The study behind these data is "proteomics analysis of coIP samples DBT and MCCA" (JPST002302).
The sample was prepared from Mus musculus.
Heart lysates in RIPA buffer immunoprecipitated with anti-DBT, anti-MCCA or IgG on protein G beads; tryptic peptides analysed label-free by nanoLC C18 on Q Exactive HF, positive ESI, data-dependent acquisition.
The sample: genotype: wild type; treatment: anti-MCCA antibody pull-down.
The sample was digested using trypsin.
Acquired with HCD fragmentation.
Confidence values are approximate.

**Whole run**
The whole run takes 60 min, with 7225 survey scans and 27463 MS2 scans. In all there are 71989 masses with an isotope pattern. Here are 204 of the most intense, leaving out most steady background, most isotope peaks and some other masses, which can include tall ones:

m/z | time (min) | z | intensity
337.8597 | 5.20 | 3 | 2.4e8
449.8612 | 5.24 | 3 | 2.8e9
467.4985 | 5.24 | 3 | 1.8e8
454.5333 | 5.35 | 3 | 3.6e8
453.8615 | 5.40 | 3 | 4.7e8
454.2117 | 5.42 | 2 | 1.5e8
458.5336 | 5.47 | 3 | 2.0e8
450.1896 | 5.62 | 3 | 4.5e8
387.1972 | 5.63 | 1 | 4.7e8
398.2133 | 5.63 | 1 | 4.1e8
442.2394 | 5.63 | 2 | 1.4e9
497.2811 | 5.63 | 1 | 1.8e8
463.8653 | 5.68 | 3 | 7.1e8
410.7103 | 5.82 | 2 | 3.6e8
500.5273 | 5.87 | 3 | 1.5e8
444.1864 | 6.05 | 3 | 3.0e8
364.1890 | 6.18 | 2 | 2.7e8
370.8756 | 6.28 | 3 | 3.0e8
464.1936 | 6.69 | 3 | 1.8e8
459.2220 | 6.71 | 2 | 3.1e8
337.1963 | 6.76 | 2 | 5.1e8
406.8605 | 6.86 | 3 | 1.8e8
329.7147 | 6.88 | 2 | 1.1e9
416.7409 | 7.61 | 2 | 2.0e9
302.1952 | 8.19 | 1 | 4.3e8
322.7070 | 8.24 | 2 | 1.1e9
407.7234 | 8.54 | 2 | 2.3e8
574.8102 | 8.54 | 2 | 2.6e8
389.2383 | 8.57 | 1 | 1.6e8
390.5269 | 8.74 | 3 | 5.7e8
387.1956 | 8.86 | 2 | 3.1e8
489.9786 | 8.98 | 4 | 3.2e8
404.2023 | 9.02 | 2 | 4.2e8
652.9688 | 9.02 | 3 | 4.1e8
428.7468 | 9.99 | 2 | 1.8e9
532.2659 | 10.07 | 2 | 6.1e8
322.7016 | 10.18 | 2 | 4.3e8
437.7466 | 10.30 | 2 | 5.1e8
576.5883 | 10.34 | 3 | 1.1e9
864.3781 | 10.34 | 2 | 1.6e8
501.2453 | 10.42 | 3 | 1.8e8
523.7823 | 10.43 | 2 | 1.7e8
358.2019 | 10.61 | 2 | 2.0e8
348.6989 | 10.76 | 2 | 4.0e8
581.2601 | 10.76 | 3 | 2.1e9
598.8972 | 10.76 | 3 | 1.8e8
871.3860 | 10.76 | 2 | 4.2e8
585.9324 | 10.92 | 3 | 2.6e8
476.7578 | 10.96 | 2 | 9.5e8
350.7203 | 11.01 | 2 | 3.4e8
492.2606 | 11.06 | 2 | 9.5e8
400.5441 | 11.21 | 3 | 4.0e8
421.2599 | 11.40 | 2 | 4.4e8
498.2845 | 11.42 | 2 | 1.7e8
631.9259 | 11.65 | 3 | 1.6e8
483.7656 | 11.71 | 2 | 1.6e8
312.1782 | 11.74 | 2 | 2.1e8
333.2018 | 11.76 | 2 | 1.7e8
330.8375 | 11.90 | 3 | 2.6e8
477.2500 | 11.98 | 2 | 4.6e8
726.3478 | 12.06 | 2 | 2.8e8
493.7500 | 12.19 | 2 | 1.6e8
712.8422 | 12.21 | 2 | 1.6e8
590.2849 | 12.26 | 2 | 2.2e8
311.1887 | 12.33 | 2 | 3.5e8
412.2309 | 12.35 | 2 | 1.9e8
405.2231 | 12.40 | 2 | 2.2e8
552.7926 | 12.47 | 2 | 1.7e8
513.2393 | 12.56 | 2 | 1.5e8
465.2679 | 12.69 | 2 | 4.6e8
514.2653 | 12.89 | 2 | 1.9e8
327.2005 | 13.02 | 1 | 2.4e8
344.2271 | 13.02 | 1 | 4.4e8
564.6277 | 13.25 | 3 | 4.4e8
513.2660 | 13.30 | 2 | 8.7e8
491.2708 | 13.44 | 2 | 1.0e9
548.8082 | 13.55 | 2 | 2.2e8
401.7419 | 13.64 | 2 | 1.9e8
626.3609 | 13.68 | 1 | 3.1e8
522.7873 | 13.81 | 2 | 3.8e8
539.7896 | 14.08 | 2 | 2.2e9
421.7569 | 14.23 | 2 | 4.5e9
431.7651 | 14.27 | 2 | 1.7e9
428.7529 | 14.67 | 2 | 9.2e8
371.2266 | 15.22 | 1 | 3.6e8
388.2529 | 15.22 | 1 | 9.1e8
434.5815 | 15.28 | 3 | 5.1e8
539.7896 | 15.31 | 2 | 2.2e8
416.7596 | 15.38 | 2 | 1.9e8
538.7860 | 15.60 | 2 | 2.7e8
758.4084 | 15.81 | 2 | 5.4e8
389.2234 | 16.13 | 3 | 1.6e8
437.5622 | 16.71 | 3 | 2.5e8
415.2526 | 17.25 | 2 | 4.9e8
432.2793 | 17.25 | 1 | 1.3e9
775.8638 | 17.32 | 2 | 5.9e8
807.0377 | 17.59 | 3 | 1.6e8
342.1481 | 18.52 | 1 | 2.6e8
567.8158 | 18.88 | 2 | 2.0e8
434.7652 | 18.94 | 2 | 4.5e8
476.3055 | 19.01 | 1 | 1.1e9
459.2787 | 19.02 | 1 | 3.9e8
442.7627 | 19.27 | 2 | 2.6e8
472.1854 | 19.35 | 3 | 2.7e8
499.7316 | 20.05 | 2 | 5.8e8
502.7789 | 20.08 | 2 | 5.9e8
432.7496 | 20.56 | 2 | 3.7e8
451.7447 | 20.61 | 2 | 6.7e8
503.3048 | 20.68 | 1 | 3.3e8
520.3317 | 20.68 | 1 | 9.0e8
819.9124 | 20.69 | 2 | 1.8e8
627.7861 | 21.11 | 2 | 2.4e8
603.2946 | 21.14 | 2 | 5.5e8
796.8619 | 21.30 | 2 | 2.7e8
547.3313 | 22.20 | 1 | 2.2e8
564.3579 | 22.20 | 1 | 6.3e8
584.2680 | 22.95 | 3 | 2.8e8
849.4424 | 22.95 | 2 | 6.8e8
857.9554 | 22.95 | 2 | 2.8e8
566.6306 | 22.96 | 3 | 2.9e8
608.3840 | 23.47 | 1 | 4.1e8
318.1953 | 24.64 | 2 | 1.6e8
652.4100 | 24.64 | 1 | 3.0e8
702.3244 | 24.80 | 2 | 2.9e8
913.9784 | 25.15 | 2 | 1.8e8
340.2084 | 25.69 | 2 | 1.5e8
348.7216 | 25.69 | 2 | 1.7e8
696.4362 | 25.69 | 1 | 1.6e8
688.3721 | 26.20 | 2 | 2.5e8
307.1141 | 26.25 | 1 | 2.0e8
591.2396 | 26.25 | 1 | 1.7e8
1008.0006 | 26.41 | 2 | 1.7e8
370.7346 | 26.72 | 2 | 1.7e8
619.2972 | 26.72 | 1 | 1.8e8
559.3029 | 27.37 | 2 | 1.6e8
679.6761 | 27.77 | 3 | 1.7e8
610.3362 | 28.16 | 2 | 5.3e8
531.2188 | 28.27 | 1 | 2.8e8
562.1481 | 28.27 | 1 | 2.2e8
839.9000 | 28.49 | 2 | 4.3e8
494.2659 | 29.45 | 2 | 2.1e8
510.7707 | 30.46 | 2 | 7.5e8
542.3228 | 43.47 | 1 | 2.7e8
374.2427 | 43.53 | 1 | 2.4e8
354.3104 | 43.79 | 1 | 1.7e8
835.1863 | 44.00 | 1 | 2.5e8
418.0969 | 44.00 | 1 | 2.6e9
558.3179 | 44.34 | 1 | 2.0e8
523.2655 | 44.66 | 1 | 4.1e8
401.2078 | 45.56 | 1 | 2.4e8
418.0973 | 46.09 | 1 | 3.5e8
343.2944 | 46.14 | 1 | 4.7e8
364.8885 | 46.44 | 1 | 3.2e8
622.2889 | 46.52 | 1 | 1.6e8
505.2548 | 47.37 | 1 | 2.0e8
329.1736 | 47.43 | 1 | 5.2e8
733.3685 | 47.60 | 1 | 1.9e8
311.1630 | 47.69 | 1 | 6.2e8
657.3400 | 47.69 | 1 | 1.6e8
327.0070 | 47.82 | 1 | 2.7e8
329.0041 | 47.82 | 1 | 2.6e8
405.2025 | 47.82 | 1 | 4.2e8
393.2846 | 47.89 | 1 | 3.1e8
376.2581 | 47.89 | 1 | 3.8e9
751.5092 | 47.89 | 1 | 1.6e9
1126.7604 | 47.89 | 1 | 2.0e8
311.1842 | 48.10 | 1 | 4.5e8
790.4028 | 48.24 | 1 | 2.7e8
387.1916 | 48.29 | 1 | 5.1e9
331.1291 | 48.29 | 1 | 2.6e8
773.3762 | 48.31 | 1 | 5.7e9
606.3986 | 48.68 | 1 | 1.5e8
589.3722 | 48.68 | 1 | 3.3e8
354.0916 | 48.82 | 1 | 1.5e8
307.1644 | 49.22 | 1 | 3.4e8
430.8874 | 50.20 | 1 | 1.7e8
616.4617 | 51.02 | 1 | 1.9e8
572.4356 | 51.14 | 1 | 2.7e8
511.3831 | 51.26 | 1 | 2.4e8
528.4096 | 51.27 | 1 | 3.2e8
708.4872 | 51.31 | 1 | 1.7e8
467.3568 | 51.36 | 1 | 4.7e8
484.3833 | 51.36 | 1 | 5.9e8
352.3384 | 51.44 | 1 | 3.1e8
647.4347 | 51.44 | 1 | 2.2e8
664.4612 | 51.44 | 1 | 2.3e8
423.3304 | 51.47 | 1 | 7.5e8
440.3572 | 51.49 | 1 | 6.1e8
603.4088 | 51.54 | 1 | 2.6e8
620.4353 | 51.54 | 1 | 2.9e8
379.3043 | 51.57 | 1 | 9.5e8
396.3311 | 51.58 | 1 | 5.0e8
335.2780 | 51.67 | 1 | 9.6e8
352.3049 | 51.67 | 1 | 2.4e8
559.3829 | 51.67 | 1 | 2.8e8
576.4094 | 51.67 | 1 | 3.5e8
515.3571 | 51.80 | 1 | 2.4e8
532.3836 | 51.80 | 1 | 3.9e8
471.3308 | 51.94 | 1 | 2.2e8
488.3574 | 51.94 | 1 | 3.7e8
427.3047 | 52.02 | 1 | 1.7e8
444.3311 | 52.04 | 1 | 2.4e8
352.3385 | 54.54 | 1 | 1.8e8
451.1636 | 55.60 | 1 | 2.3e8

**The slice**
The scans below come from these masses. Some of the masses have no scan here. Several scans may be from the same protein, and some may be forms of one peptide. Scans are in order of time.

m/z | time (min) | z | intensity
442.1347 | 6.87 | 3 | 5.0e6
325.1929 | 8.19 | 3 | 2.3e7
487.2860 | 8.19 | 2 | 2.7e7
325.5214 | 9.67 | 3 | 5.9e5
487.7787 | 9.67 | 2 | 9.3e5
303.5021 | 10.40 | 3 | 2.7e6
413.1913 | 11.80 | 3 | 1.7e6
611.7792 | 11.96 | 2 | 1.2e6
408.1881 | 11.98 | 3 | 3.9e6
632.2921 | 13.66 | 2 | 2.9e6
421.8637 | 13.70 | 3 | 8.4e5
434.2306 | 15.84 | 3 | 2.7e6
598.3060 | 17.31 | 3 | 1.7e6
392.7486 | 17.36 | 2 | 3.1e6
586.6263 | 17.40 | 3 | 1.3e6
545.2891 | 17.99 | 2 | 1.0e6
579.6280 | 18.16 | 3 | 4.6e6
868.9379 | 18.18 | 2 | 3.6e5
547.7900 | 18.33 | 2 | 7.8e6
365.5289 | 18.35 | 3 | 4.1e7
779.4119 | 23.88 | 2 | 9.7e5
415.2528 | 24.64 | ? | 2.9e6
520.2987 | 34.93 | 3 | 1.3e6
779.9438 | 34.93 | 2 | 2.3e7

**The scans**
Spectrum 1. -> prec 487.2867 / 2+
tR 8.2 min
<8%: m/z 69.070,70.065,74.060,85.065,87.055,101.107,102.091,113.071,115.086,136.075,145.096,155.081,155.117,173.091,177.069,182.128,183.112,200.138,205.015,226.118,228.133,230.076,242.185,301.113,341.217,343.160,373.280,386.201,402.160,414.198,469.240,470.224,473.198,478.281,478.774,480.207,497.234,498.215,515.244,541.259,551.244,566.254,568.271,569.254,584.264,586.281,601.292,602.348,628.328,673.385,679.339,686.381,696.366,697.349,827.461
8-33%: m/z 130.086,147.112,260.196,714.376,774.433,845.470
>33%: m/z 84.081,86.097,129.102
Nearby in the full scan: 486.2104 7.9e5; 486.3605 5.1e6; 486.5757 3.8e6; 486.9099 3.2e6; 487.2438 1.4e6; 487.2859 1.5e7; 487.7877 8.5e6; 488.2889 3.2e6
Assigned peaks:
y1	147.112
y2	260.196
y3	373.280
y5	602.348
y6	673.385
y7	774.433
y8	845.470
b2	200.138
b6	601.292
b7	714.376
b8	827.461
y1-H2O	129.102
y1-NH3	130.086
y2-H2O	242.185
b2-H2O	182.128
b2-NH3	183.112
b5-H2O	469.240
b5-NH3	470.224
b6-NH3	584.264
b7-H2O	696.366
b7-NH3	697.349
a1	101.107
a7	686.381
parent-H2O++	478.281
parent-NH3++	478.774
internal-AT-CO	145.096
internal-AT-H2O	155.081
internal-AT	173.091
internal-NL	228.133
internal-DN	230.076
internal-ADN	301.113
internal-NLI	341.217
internal-DNL	343.160
internal-TADN	402.160
internal-ADNL	414.198
imm(T)	74.060
imm(K-NH3)	84.081
imm(L/I)	86.097
imm(N)	87.055
Top hit: KATADNLIK
Posterior probability: 99%

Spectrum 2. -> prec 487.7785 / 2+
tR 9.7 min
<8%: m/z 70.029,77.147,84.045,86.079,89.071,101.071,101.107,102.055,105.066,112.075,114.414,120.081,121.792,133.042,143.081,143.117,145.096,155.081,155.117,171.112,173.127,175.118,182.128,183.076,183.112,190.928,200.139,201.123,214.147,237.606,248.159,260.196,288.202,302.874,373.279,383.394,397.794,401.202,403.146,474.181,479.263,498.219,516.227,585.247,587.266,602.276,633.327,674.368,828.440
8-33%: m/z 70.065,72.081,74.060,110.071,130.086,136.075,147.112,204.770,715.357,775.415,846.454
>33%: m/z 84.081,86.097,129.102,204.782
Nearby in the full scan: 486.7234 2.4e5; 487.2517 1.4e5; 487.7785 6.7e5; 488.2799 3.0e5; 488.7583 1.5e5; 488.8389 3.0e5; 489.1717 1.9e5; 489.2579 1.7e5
Compared with scan 1, this peptide measures about 0.98 Da heavier. Shared peaks include that scan's b2, y1, y2 and y3. Moved by the same mass: scan 1's b6 to 602.276, b7 to 715.357, b8 to 828.440, y6 to 674.368, y7 to 775.415.
Assigned peaks:
y1	147.112
y2	260.196
y3	373.279
y6	674.368
y7	775.415
y8	846.454
b2	200.139
b6	602.276
b7	715.357
b8	828.440
y1-H2O	129.102
y1-NH3	130.086
b2-H2O	182.128
b2-NH3	183.112
b6-NH3	585.247
a1	101.107
parent-NH3++	479.263
internal-TADN(+0.98)	403.146
imm(T)	74.060
imm(K-NH3)	84.081
imm(L/I)	86.097
Top hit: KATADN(+0.98)LIK
Posterior probability: 95%

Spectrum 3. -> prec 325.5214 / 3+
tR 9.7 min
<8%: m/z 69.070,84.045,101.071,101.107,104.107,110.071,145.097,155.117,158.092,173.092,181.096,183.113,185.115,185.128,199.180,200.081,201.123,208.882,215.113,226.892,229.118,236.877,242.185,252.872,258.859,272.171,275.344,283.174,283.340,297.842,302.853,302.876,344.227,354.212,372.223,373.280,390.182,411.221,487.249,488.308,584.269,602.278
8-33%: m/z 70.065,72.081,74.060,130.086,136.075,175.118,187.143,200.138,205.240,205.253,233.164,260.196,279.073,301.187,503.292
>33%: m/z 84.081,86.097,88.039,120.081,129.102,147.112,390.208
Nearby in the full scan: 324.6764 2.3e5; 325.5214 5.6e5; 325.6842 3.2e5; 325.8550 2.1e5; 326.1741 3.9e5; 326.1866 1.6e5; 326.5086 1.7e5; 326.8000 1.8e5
Same neutral mass as scan 2, in a different charge state and at about the same time. Shared peaks include that scan's b2, b6, y1, y2 and y3.
Assigned peaks:
y1	147.112
y1++	74.060
y2	260.196
y3	373.280
y3++	187.143
y4	488.308
b2	200.138
b3	301.187
b4	372.223
b5	487.249
b6	602.278
y1-H2O	129.102
y1-NH3	130.086
y2-H2O	242.185
b2-NH3	183.113
b3-H2O	283.174
b4-H2O	354.212
b6-H2O	584.269
a1	101.107
a4	344.227
imm(K-NH3)	84.081
imm(L/I)	86.097
imm(D)	88.039
Top hit: KATADN(+0.98)LIK
Posterior probability: 99%

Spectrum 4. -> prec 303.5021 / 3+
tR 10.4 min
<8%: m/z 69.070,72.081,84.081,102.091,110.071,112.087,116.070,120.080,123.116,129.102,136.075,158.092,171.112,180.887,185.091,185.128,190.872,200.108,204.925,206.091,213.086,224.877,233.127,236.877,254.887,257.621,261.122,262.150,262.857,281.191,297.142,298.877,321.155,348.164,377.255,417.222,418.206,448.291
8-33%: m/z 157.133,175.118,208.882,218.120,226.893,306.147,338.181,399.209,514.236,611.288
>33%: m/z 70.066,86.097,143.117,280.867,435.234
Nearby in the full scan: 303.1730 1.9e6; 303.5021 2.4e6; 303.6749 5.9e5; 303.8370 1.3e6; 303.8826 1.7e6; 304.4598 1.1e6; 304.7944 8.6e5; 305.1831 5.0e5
Assigned peaks:
y1	175.118
y2	262.150
y3	399.209
y3++	200.108
y4	514.236
y4++	257.621
y5	611.288
y5++	306.147
b2	185.128
y1-NH3	158.092
y5-H2O++	297.142
b4-H2O	377.255
a2	157.133
internal-PD-CO	185.091
internal-PD	213.086
imm(P)	70.066
imm(L/I)	86.097
imm(H)	110.071
imm(R-NH3)	112.087
Top hit: LAIPDHSR
Posterior probability: 99%

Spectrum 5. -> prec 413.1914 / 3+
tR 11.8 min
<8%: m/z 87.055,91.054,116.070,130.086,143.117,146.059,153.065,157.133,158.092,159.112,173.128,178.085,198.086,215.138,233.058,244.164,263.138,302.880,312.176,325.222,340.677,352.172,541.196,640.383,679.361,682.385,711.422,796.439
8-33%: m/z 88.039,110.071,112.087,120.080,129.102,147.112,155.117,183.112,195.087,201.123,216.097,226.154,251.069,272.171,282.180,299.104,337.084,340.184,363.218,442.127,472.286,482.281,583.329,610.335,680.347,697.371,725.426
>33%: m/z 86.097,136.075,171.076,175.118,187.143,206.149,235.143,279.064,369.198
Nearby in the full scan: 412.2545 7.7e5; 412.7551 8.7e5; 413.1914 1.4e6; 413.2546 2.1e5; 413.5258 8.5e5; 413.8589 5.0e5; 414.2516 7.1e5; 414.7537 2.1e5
Assigned peaks:
y1	175.118
y2	312.176
y3	369.198
y4	482.281
y5	583.329
y6	697.371
y7	796.439
b2	279.064
b3	442.127
b4	541.196
y1-NH3	158.092
y3-NH3	352.172
y6-H2O	679.361
y6-NH3	680.347
y6-H2O++	340.184
y6-NH3++	340.677
a1	88.039
a2	251.069
internal-TI-CO	187.143
internal-GH	195.087
internal-NT-H2O	198.086
internal-TI	215.138
internal-NT	216.097
internal-YV-CO	235.143
internal-YV	263.138
imm(L/I)	86.097
imm(N)	87.055
imm(H)	110.071
imm(R-NH3)	112.087
imm(Y)	136.075
Top hit: DM(+31.99)YVNTIGHR
Posterior probability: 85%

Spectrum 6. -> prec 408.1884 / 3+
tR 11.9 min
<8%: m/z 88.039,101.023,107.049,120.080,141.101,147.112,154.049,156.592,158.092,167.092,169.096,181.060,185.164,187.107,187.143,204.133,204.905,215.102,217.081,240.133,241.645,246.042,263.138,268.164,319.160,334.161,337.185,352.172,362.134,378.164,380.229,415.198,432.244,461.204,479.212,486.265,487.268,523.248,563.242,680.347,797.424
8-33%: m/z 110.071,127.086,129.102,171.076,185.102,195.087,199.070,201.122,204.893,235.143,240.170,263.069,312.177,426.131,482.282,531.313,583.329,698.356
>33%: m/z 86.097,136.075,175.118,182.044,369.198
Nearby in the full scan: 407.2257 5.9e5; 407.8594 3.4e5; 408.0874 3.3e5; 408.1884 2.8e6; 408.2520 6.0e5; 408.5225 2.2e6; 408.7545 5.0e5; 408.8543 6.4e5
Against scan 5, this peptide measures about 15.01 Da lighter. Shared peaks include that scan's y1, y2, y3, y4 and y5.
Assigned peaks:
y1	175.118
y2	312.177
y2++	156.592
y3	369.198
y3++	185.102
y4	482.282
y4++	241.645
y5	583.329
y6	698.356
y7	797.424
b2	263.069
b3	426.131
y1-NH3	158.092
y3-NH3	352.172
y6-H2O	680.347
b2-CH4SO	199.070
b3-CH4SO	362.134
b4-CH4SO	461.204
a1	88.039
internal-GH-CO	167.092
internal-VN(+0.98)-CO	187.107
internal-GH	195.087
internal-VN(+0.98)	215.102
internal-N(+0.98)T	217.081
internal-YV-CO	235.143
internal-YV	263.138
internal-YVN(+0.98)	378.164
internal-YVN(+0.98)T	479.212
imm(L/I)	86.097
imm(H)	110.071
imm(Y)	136.075
Top hit: DM(+15.99)YVN(+0.98)TIGHR
Posterior probability: 99%

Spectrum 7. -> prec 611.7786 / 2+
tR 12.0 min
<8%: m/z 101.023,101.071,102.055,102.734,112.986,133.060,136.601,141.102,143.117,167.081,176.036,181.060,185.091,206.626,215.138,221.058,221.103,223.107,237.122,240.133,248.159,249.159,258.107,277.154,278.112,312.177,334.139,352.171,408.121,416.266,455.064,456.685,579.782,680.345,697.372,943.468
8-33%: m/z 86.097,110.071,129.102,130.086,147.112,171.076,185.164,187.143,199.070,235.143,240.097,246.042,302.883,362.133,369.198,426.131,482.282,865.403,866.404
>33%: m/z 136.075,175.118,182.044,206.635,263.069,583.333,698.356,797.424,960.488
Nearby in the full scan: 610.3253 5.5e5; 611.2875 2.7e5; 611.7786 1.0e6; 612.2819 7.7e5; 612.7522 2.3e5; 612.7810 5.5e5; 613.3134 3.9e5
Same neutral mass as scan 6, in a different charge state and at about the same time. Shared peaks include that scan's b3, y1, y2, y3, y4, y5, y6 and y7.
Assigned peaks:
y1	175.118
y2	312.177
y3	369.198
y4	482.282
y5	583.333
y6	698.356
y7	797.424
y8	960.488
b2	263.069
b3	426.131
y3-NH3	352.171
y6-H2O	680.345
y8-NH3	943.468
b2-CH4SO	199.070
b3-CH4SO	362.133
b3-H2O	408.121
parent-CH4SO++	579.782
internal-TI-CO	187.143
internal-TI	215.138
imm(L/I)	86.097
imm(H)	110.071
imm(Y)	136.075
Top hit: DM(+15.99)YVN(+0.98)TIGHR
Posterior probability: 99%

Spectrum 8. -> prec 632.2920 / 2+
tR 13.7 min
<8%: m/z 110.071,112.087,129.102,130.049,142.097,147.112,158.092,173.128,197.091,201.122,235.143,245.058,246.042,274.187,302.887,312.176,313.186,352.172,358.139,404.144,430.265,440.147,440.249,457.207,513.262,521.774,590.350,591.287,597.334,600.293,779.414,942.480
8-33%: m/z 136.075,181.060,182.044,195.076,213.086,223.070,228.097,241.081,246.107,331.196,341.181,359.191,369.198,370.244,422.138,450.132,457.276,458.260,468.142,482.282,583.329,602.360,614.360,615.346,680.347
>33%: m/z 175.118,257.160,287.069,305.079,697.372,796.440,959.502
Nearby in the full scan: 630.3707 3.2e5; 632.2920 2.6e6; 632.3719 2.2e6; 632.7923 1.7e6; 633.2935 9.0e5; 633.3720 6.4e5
Relative to scan 6, this peptide measures about 41.03 Da heavier. Recurring here: scan 6's y1, y2, y3, y4 and y5.
Assigned peaks:
y1	175.118
y2	312.176
y3	369.198
y4	482.282
y5	583.329
y6	697.372
y7	796.440
y8	959.502
b2	305.079
b3	468.142
y1-NH3	158.092
y3-NH3	352.172
y6-NH3	680.347
y7-NH3	779.414
y8-NH3	942.480
b2-CH4SO	241.081
b2-H2O	287.069
b3-CH4SO	404.144
b3-H2O	450.132
a1	130.049
a3	440.147
parent-CH4SO++	600.293
imm(H)	110.071
imm(R-NH3)	112.087
imm(Y)	136.075
Top hit: (+42.01)-DM(+15.99)YVNTIGHR
Posterior probability: 85%

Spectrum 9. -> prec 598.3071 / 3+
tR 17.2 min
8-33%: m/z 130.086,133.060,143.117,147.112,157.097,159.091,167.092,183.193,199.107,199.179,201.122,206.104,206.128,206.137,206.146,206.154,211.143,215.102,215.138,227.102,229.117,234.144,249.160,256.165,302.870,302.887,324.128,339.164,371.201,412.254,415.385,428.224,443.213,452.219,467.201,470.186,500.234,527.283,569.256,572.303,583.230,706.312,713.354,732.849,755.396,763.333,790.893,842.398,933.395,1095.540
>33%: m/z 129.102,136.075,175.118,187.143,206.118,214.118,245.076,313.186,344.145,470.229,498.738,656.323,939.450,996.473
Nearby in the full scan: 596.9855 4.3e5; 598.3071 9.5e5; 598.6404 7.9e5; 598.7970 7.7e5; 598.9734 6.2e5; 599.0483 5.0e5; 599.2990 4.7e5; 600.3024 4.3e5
Assigned peaks:
y1	147.112
y2	234.144
y3	371.201
y6	713.354
y7	842.398
y8	939.450
y8++	470.229
b1	157.097
b2	214.118
b3	313.186
b4	412.254
b5	527.283
b6	656.323
b7	755.396
y1-NH3	130.086
a1	129.102
internal-GVV	256.165
internal-VDE	344.145
internal-VVDE	443.213
internal-PEDQ	470.186
internal-PEDQV	569.256
internal-PEDQVH	706.312
Top hit: (+57.02)-VGVVDEVVPEDQVHSK
Posterior probability: 90%

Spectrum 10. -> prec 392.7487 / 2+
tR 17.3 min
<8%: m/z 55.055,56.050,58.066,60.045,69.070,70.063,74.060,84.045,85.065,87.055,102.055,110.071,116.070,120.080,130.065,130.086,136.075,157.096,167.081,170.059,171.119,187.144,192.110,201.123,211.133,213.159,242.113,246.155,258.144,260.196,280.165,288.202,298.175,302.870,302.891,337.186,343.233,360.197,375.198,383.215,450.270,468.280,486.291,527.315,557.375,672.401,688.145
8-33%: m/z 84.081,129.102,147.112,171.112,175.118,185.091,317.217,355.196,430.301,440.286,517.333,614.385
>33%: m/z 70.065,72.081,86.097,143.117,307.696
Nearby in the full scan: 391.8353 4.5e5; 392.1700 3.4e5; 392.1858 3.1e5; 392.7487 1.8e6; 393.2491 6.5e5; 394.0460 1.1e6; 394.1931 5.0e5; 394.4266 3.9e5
Assigned peaks:
y1	147.112
y2	260.196
y3	317.217
y4	430.301
y5	517.333
y6	614.385
y6++	307.696
b2	171.112
b4	355.196
b5	468.280
y1-H2O	129.102
y1-NH3	130.086
b4-H2O	337.186
b5-H2O	450.270
a2	143.117
a5	440.286
internal-PS-CO	157.096
internal-PS-H2O	167.081
internal-PS	185.091
internal-SL	201.123
internal-SLG	258.144
internal-IPS-H2O	280.165
internal-IPS	298.175
imm(S)	60.045
imm(P)	70.065
imm(K-NH3)	84.081
imm(L/I)	86.097
Top hit: GIPSLGIK
Posterior probability: 99%

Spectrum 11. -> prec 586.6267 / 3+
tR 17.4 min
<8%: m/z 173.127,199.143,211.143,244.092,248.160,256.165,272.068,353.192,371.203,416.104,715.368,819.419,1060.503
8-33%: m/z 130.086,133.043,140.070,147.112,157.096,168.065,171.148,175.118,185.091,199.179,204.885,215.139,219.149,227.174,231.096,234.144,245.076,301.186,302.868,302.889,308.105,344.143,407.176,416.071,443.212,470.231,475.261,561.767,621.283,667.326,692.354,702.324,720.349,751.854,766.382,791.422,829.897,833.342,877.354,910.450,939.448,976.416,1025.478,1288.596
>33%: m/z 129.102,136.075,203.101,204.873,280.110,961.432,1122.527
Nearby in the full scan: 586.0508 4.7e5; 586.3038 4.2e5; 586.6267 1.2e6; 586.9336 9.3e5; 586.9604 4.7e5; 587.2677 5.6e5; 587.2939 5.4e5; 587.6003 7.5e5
Relative to scan 9, the neutral mass is about 35.04 Da lighter. The peaks in common include that scan's y1, y2, y3, y8 and y8++. Moved by the same mass: that scan's b6 to 621.283, b7 to 720.349.
Assigned peaks:
y1	147.112
y2	234.144
y3	371.203
y8	939.448
y8++	470.231
y12++	702.324
y13++	751.854
y15++	829.897
b2	157.096
b3	256.165
b6	621.283
b7	720.349
b8	819.419
b12	1288.596
y1-NH3	130.086
y3-H2O	353.192
a2	129.102
a7	692.354
a8	791.422
Top hit: VGVVDEVVPEDQVHSK, carrying a sodium ion in place of a proton (+21.982 Da) at an undetermined site
Posterior probability: 90%

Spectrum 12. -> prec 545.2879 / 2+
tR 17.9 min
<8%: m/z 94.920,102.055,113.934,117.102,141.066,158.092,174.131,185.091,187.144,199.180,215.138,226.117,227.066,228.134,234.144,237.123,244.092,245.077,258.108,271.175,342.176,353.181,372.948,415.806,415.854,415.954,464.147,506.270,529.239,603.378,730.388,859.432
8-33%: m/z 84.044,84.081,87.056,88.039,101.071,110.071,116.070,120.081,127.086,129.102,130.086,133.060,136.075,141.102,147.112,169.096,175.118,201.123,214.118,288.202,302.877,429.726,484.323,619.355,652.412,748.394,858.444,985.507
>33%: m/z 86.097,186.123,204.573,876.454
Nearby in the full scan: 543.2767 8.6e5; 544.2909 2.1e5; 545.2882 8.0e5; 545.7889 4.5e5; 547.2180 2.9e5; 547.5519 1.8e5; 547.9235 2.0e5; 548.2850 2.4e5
Assigned peaks:
y1	175.118
y2	288.202
y3	506.270
y4	619.355
y5	748.394
y6	876.454
b2	214.118
b3	342.176
y1-NH3	158.092
y2-NH3	271.175
y5-H2O	730.388
y6-H2O	858.444
y6-NH3	859.432
y6-H2O++	429.726
a1	87.056
a2	186.123
internal-VQ	228.134
internal-QE	258.108
imm(E-H2O)	84.044
imm(L/I)	86.097
imm(Q)	101.071
imm(E)	102.055
Top hit: NVQELW(+31.99)LR
Posterior probability: 90%

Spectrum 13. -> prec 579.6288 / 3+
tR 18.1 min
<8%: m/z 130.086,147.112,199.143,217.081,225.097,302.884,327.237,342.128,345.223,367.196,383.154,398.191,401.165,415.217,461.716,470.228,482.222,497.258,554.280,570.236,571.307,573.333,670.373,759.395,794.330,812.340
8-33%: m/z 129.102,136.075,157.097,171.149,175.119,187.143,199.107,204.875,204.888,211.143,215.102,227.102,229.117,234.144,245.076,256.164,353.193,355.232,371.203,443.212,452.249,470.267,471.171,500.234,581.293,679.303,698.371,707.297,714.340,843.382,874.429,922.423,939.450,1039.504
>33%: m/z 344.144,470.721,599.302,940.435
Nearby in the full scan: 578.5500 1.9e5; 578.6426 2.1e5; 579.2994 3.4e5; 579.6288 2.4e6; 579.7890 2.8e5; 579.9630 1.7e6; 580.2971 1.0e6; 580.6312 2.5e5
Against scan 9, the neutral mass is about 56.03 Da lighter. Shared peaks include scan 9's y1, y2 and y3.
Assigned peaks:
y1	147.112
y2	234.144
y3	371.203
y6	714.340
y7	843.382
y8	940.435
y8++	470.721
y9	1039.504
b2	157.097
b3	256.164
b4	355.232
b6	599.302
b7	698.371
y1-NH3	130.086
y3-H2O	353.193
y8-H2O	922.423
y8-H2O++	461.716
b5-H2O	452.249
b6-H2O	581.293
a2	129.102
a4	327.237
a6	571.307
a7	670.373
internal-VV-CO	171.149
internal-PE-CO	199.107
internal-VV	199.143
internal-VD	215.102
internal-DE-CO	217.081
internal-HS	225.097
internal-PE	227.102
internal-EV	229.117
internal-DE	245.076
internal-PED	342.128
internal-VDE	344.144
internal-VVDE	443.212
internal-PEDQ(+0.98)	471.171
internal-PEDQ(+0.98)V	570.236
internal-PEDQ(+0.98)VH	707.297
Top hit: VGVVDEVVPEDQ(+0.98)VHSK
Posterior probability: 95%

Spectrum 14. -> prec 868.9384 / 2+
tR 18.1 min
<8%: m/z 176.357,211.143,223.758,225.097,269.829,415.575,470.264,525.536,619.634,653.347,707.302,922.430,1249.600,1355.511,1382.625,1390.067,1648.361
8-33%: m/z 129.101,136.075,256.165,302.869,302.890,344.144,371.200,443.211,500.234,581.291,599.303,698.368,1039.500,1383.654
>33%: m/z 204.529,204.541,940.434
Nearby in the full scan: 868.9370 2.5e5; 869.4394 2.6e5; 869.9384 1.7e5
The same neutral mass as scan 13, at another charge and at about the same time. The peaks in common include scan 13's b3, b6, b7, y3, y8 and y9.
Assigned peaks:
y3	371.200
y8	940.434
y9	1039.500
y12	1382.625
b3	256.165
b5	470.264
b6	599.303
b7	698.368
y8-H2O	922.430
b6-H2O	581.291
b12-H2O	1249.600
a2	129.101
internal-HS	225.097
internal-VDE	344.144
internal-VVDE	443.211
Top hit: VGVVDEVVPEDQ(+0.98)VHSK
Posterior probability: 55%

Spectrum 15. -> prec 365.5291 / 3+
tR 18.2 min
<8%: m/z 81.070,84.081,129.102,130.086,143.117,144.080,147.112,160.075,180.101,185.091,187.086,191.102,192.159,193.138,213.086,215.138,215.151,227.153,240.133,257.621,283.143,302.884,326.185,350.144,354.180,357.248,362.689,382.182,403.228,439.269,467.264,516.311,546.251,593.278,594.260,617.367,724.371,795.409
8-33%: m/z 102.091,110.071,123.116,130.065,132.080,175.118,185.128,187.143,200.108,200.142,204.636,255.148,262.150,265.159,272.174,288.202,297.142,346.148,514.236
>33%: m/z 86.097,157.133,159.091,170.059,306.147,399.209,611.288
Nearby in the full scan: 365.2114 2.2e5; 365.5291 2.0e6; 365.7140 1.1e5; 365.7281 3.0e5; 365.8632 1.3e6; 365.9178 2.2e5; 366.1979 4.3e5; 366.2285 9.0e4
Against scan 4, the neutral mass is about 186.08 Da heavier. The peaks in common include scan 4's y1, y2, y3, y3++, y4, y4++, y5 and y5++.
Assigned peaks:
y1	175.118
y2	262.150
y3	399.209
y3++	200.108
y4	514.236
y4++	257.621
y5	611.288
y5++	306.147
y6	724.371
y6++	362.689
y7	795.409
y3-NH3	382.182
y3-H2O++	191.102
y5-H2O	593.278
y5-NH3	594.260
y5-H2O++	297.142
y6-NH3++	354.180
a2	272.174
internal-LA-CO	157.133
internal-PD-CO	185.091
internal-LA	185.128
internal-PD	213.086
internal-PDH	350.144
imm(L/I)	86.097
imm(H)	110.071
imm(W)	159.091
Top hit: WLAIPDHSR
Posterior probability: 99%

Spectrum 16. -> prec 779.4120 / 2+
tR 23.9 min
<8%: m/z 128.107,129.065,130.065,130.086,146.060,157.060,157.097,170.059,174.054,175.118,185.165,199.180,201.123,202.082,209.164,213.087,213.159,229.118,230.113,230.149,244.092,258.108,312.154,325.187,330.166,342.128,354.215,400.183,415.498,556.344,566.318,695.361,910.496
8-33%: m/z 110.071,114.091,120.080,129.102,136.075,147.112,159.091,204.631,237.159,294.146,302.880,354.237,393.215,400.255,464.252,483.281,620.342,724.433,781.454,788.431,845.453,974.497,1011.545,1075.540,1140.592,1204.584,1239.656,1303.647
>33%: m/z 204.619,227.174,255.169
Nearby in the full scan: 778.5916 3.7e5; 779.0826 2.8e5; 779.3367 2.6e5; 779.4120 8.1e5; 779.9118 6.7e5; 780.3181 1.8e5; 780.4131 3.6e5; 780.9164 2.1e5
Assigned peaks:
y1	147.112
y2	294.146
y3	393.215
y4	464.252
y6	620.342
y8	788.431
y9	845.453
y10	974.497
y11	1075.540
y12	1204.584
y13	1303.647
b2	255.169
b3	354.237
b4	483.281
y1-H2O	129.102
y1-NH3	130.086
y2-CH4SO	230.149
y4-CH4SO	400.255
y6-CH4SO	556.344
y8-CH4SO	724.433
y9-CH4SO	781.454
y10-CH4SO	910.496
y11-CH4SO	1011.545
y12-CH4SO	1140.592
y13-CH4SO	1239.656
b2-H2O	237.159
b5-H2O	566.318
b6-H2O	695.361
a1	114.091
a2	227.174
internal-AG	129.065
internal-GV	157.097
internal-LV-CO	185.165
internal-VE-CO	201.123
internal-LV	213.159
internal-VE	229.118
internal-VET-H2O	312.154
internal-PAGV	325.187
internal-VET	330.166
Top hit: (+42.01)-VLVETEGPAGVAVM(+15.99)K
Posterior probability: 80%

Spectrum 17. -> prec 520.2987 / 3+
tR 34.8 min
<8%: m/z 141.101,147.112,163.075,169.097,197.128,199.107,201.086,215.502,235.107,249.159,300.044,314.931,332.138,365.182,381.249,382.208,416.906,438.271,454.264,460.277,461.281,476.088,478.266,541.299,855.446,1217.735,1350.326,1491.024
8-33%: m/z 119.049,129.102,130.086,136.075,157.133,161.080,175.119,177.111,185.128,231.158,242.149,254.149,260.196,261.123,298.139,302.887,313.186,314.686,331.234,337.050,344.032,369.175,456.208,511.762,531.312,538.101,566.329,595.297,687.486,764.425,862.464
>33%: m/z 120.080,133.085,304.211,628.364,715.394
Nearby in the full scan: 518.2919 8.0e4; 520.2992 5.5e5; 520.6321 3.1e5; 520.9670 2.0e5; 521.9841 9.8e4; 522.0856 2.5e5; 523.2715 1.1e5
Assigned peaks:
y1	147.112
y2	260.196
y3	331.234
y4	460.277
y5	531.312
y6	628.364
y6++	314.686
y7	715.394
y8	862.464
b2	185.128
b3	313.186
y1-H2O	129.102
y1-NH3	130.086
b6-H2O	566.329
a2	157.133
internal-PAE	298.139
internal-PAEA	369.175
imm(F)	120.080
Top hit: ALQLGTLFSPAEALK
Posterior probability: 99%

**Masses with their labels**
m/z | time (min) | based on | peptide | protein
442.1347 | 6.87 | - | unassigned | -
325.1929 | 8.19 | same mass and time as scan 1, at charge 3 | KATADNLIK | Eci1
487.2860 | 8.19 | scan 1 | KATADNLIK | Eci1
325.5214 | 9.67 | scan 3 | KATADN(+0.98)LIK | Eci1
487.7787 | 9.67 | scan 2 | KATADN(+0.98)LIK | Eci1
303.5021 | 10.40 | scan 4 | LAIPDHSR | Eci1
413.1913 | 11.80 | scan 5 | DM(+31.99)YVNTIGHR | Eci1
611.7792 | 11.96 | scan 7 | DM(+15.99)YVN(+0.98)TIGHR | Eci1
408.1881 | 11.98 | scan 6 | DM(+15.99)YVN(+0.98)TIGHR | Eci1
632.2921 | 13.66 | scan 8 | (+42.01)-DM(+15.99)YVNTIGHR | Eci1
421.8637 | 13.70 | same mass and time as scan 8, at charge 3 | (+42.01)-DM(+15.99)YVNTIGHR | Eci1
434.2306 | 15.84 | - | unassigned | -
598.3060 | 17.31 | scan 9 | (+57.02)-VGVVDEVVPEDQVHSK | Eci1
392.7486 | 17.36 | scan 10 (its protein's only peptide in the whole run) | GIPSLGIK | Ubxn8 (rests on one peptide)
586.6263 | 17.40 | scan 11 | VGVVDEVVPEDQVHSK plus a sodium ion in place of a proton (+21.982 Da), site not determined | Eci1
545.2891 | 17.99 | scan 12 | NVQELW(+31.99)LR | Eci1
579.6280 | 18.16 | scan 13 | VGVVDEVVPEDQ(+0.98)VHSK | Eci1
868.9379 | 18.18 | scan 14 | VGVVDEVVPEDQ(+0.98)VHSK (uncertain) | Eci1, if the peptide is right
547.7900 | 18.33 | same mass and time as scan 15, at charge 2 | WLAIPDHSR | Eci1
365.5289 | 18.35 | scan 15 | WLAIPDHSR | Eci1
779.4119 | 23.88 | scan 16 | (+42.01)-VLVETEGPAGVAVM(+15.99)K (uncertain) | Eci1, if the peptide is right
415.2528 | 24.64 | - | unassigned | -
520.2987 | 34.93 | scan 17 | ALQLGTLFSPAEALK | Eci1
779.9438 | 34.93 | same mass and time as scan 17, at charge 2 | ALQLGTLFSPAEALK | Eci1

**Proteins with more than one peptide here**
- Scans 1, 2, 3, 4, 5, 6, 7, 8, 9, 11, 12, 13, 15 and 17: 7 peptides of Enoyl-CoA delta isomerase 1, mitochondrial (Eci1, P42125). These scans cover residues 114-121, 178-187, 192-222, 230-238 and 247-255 of its 289 residues. Scans 14 and 16 may belong here too.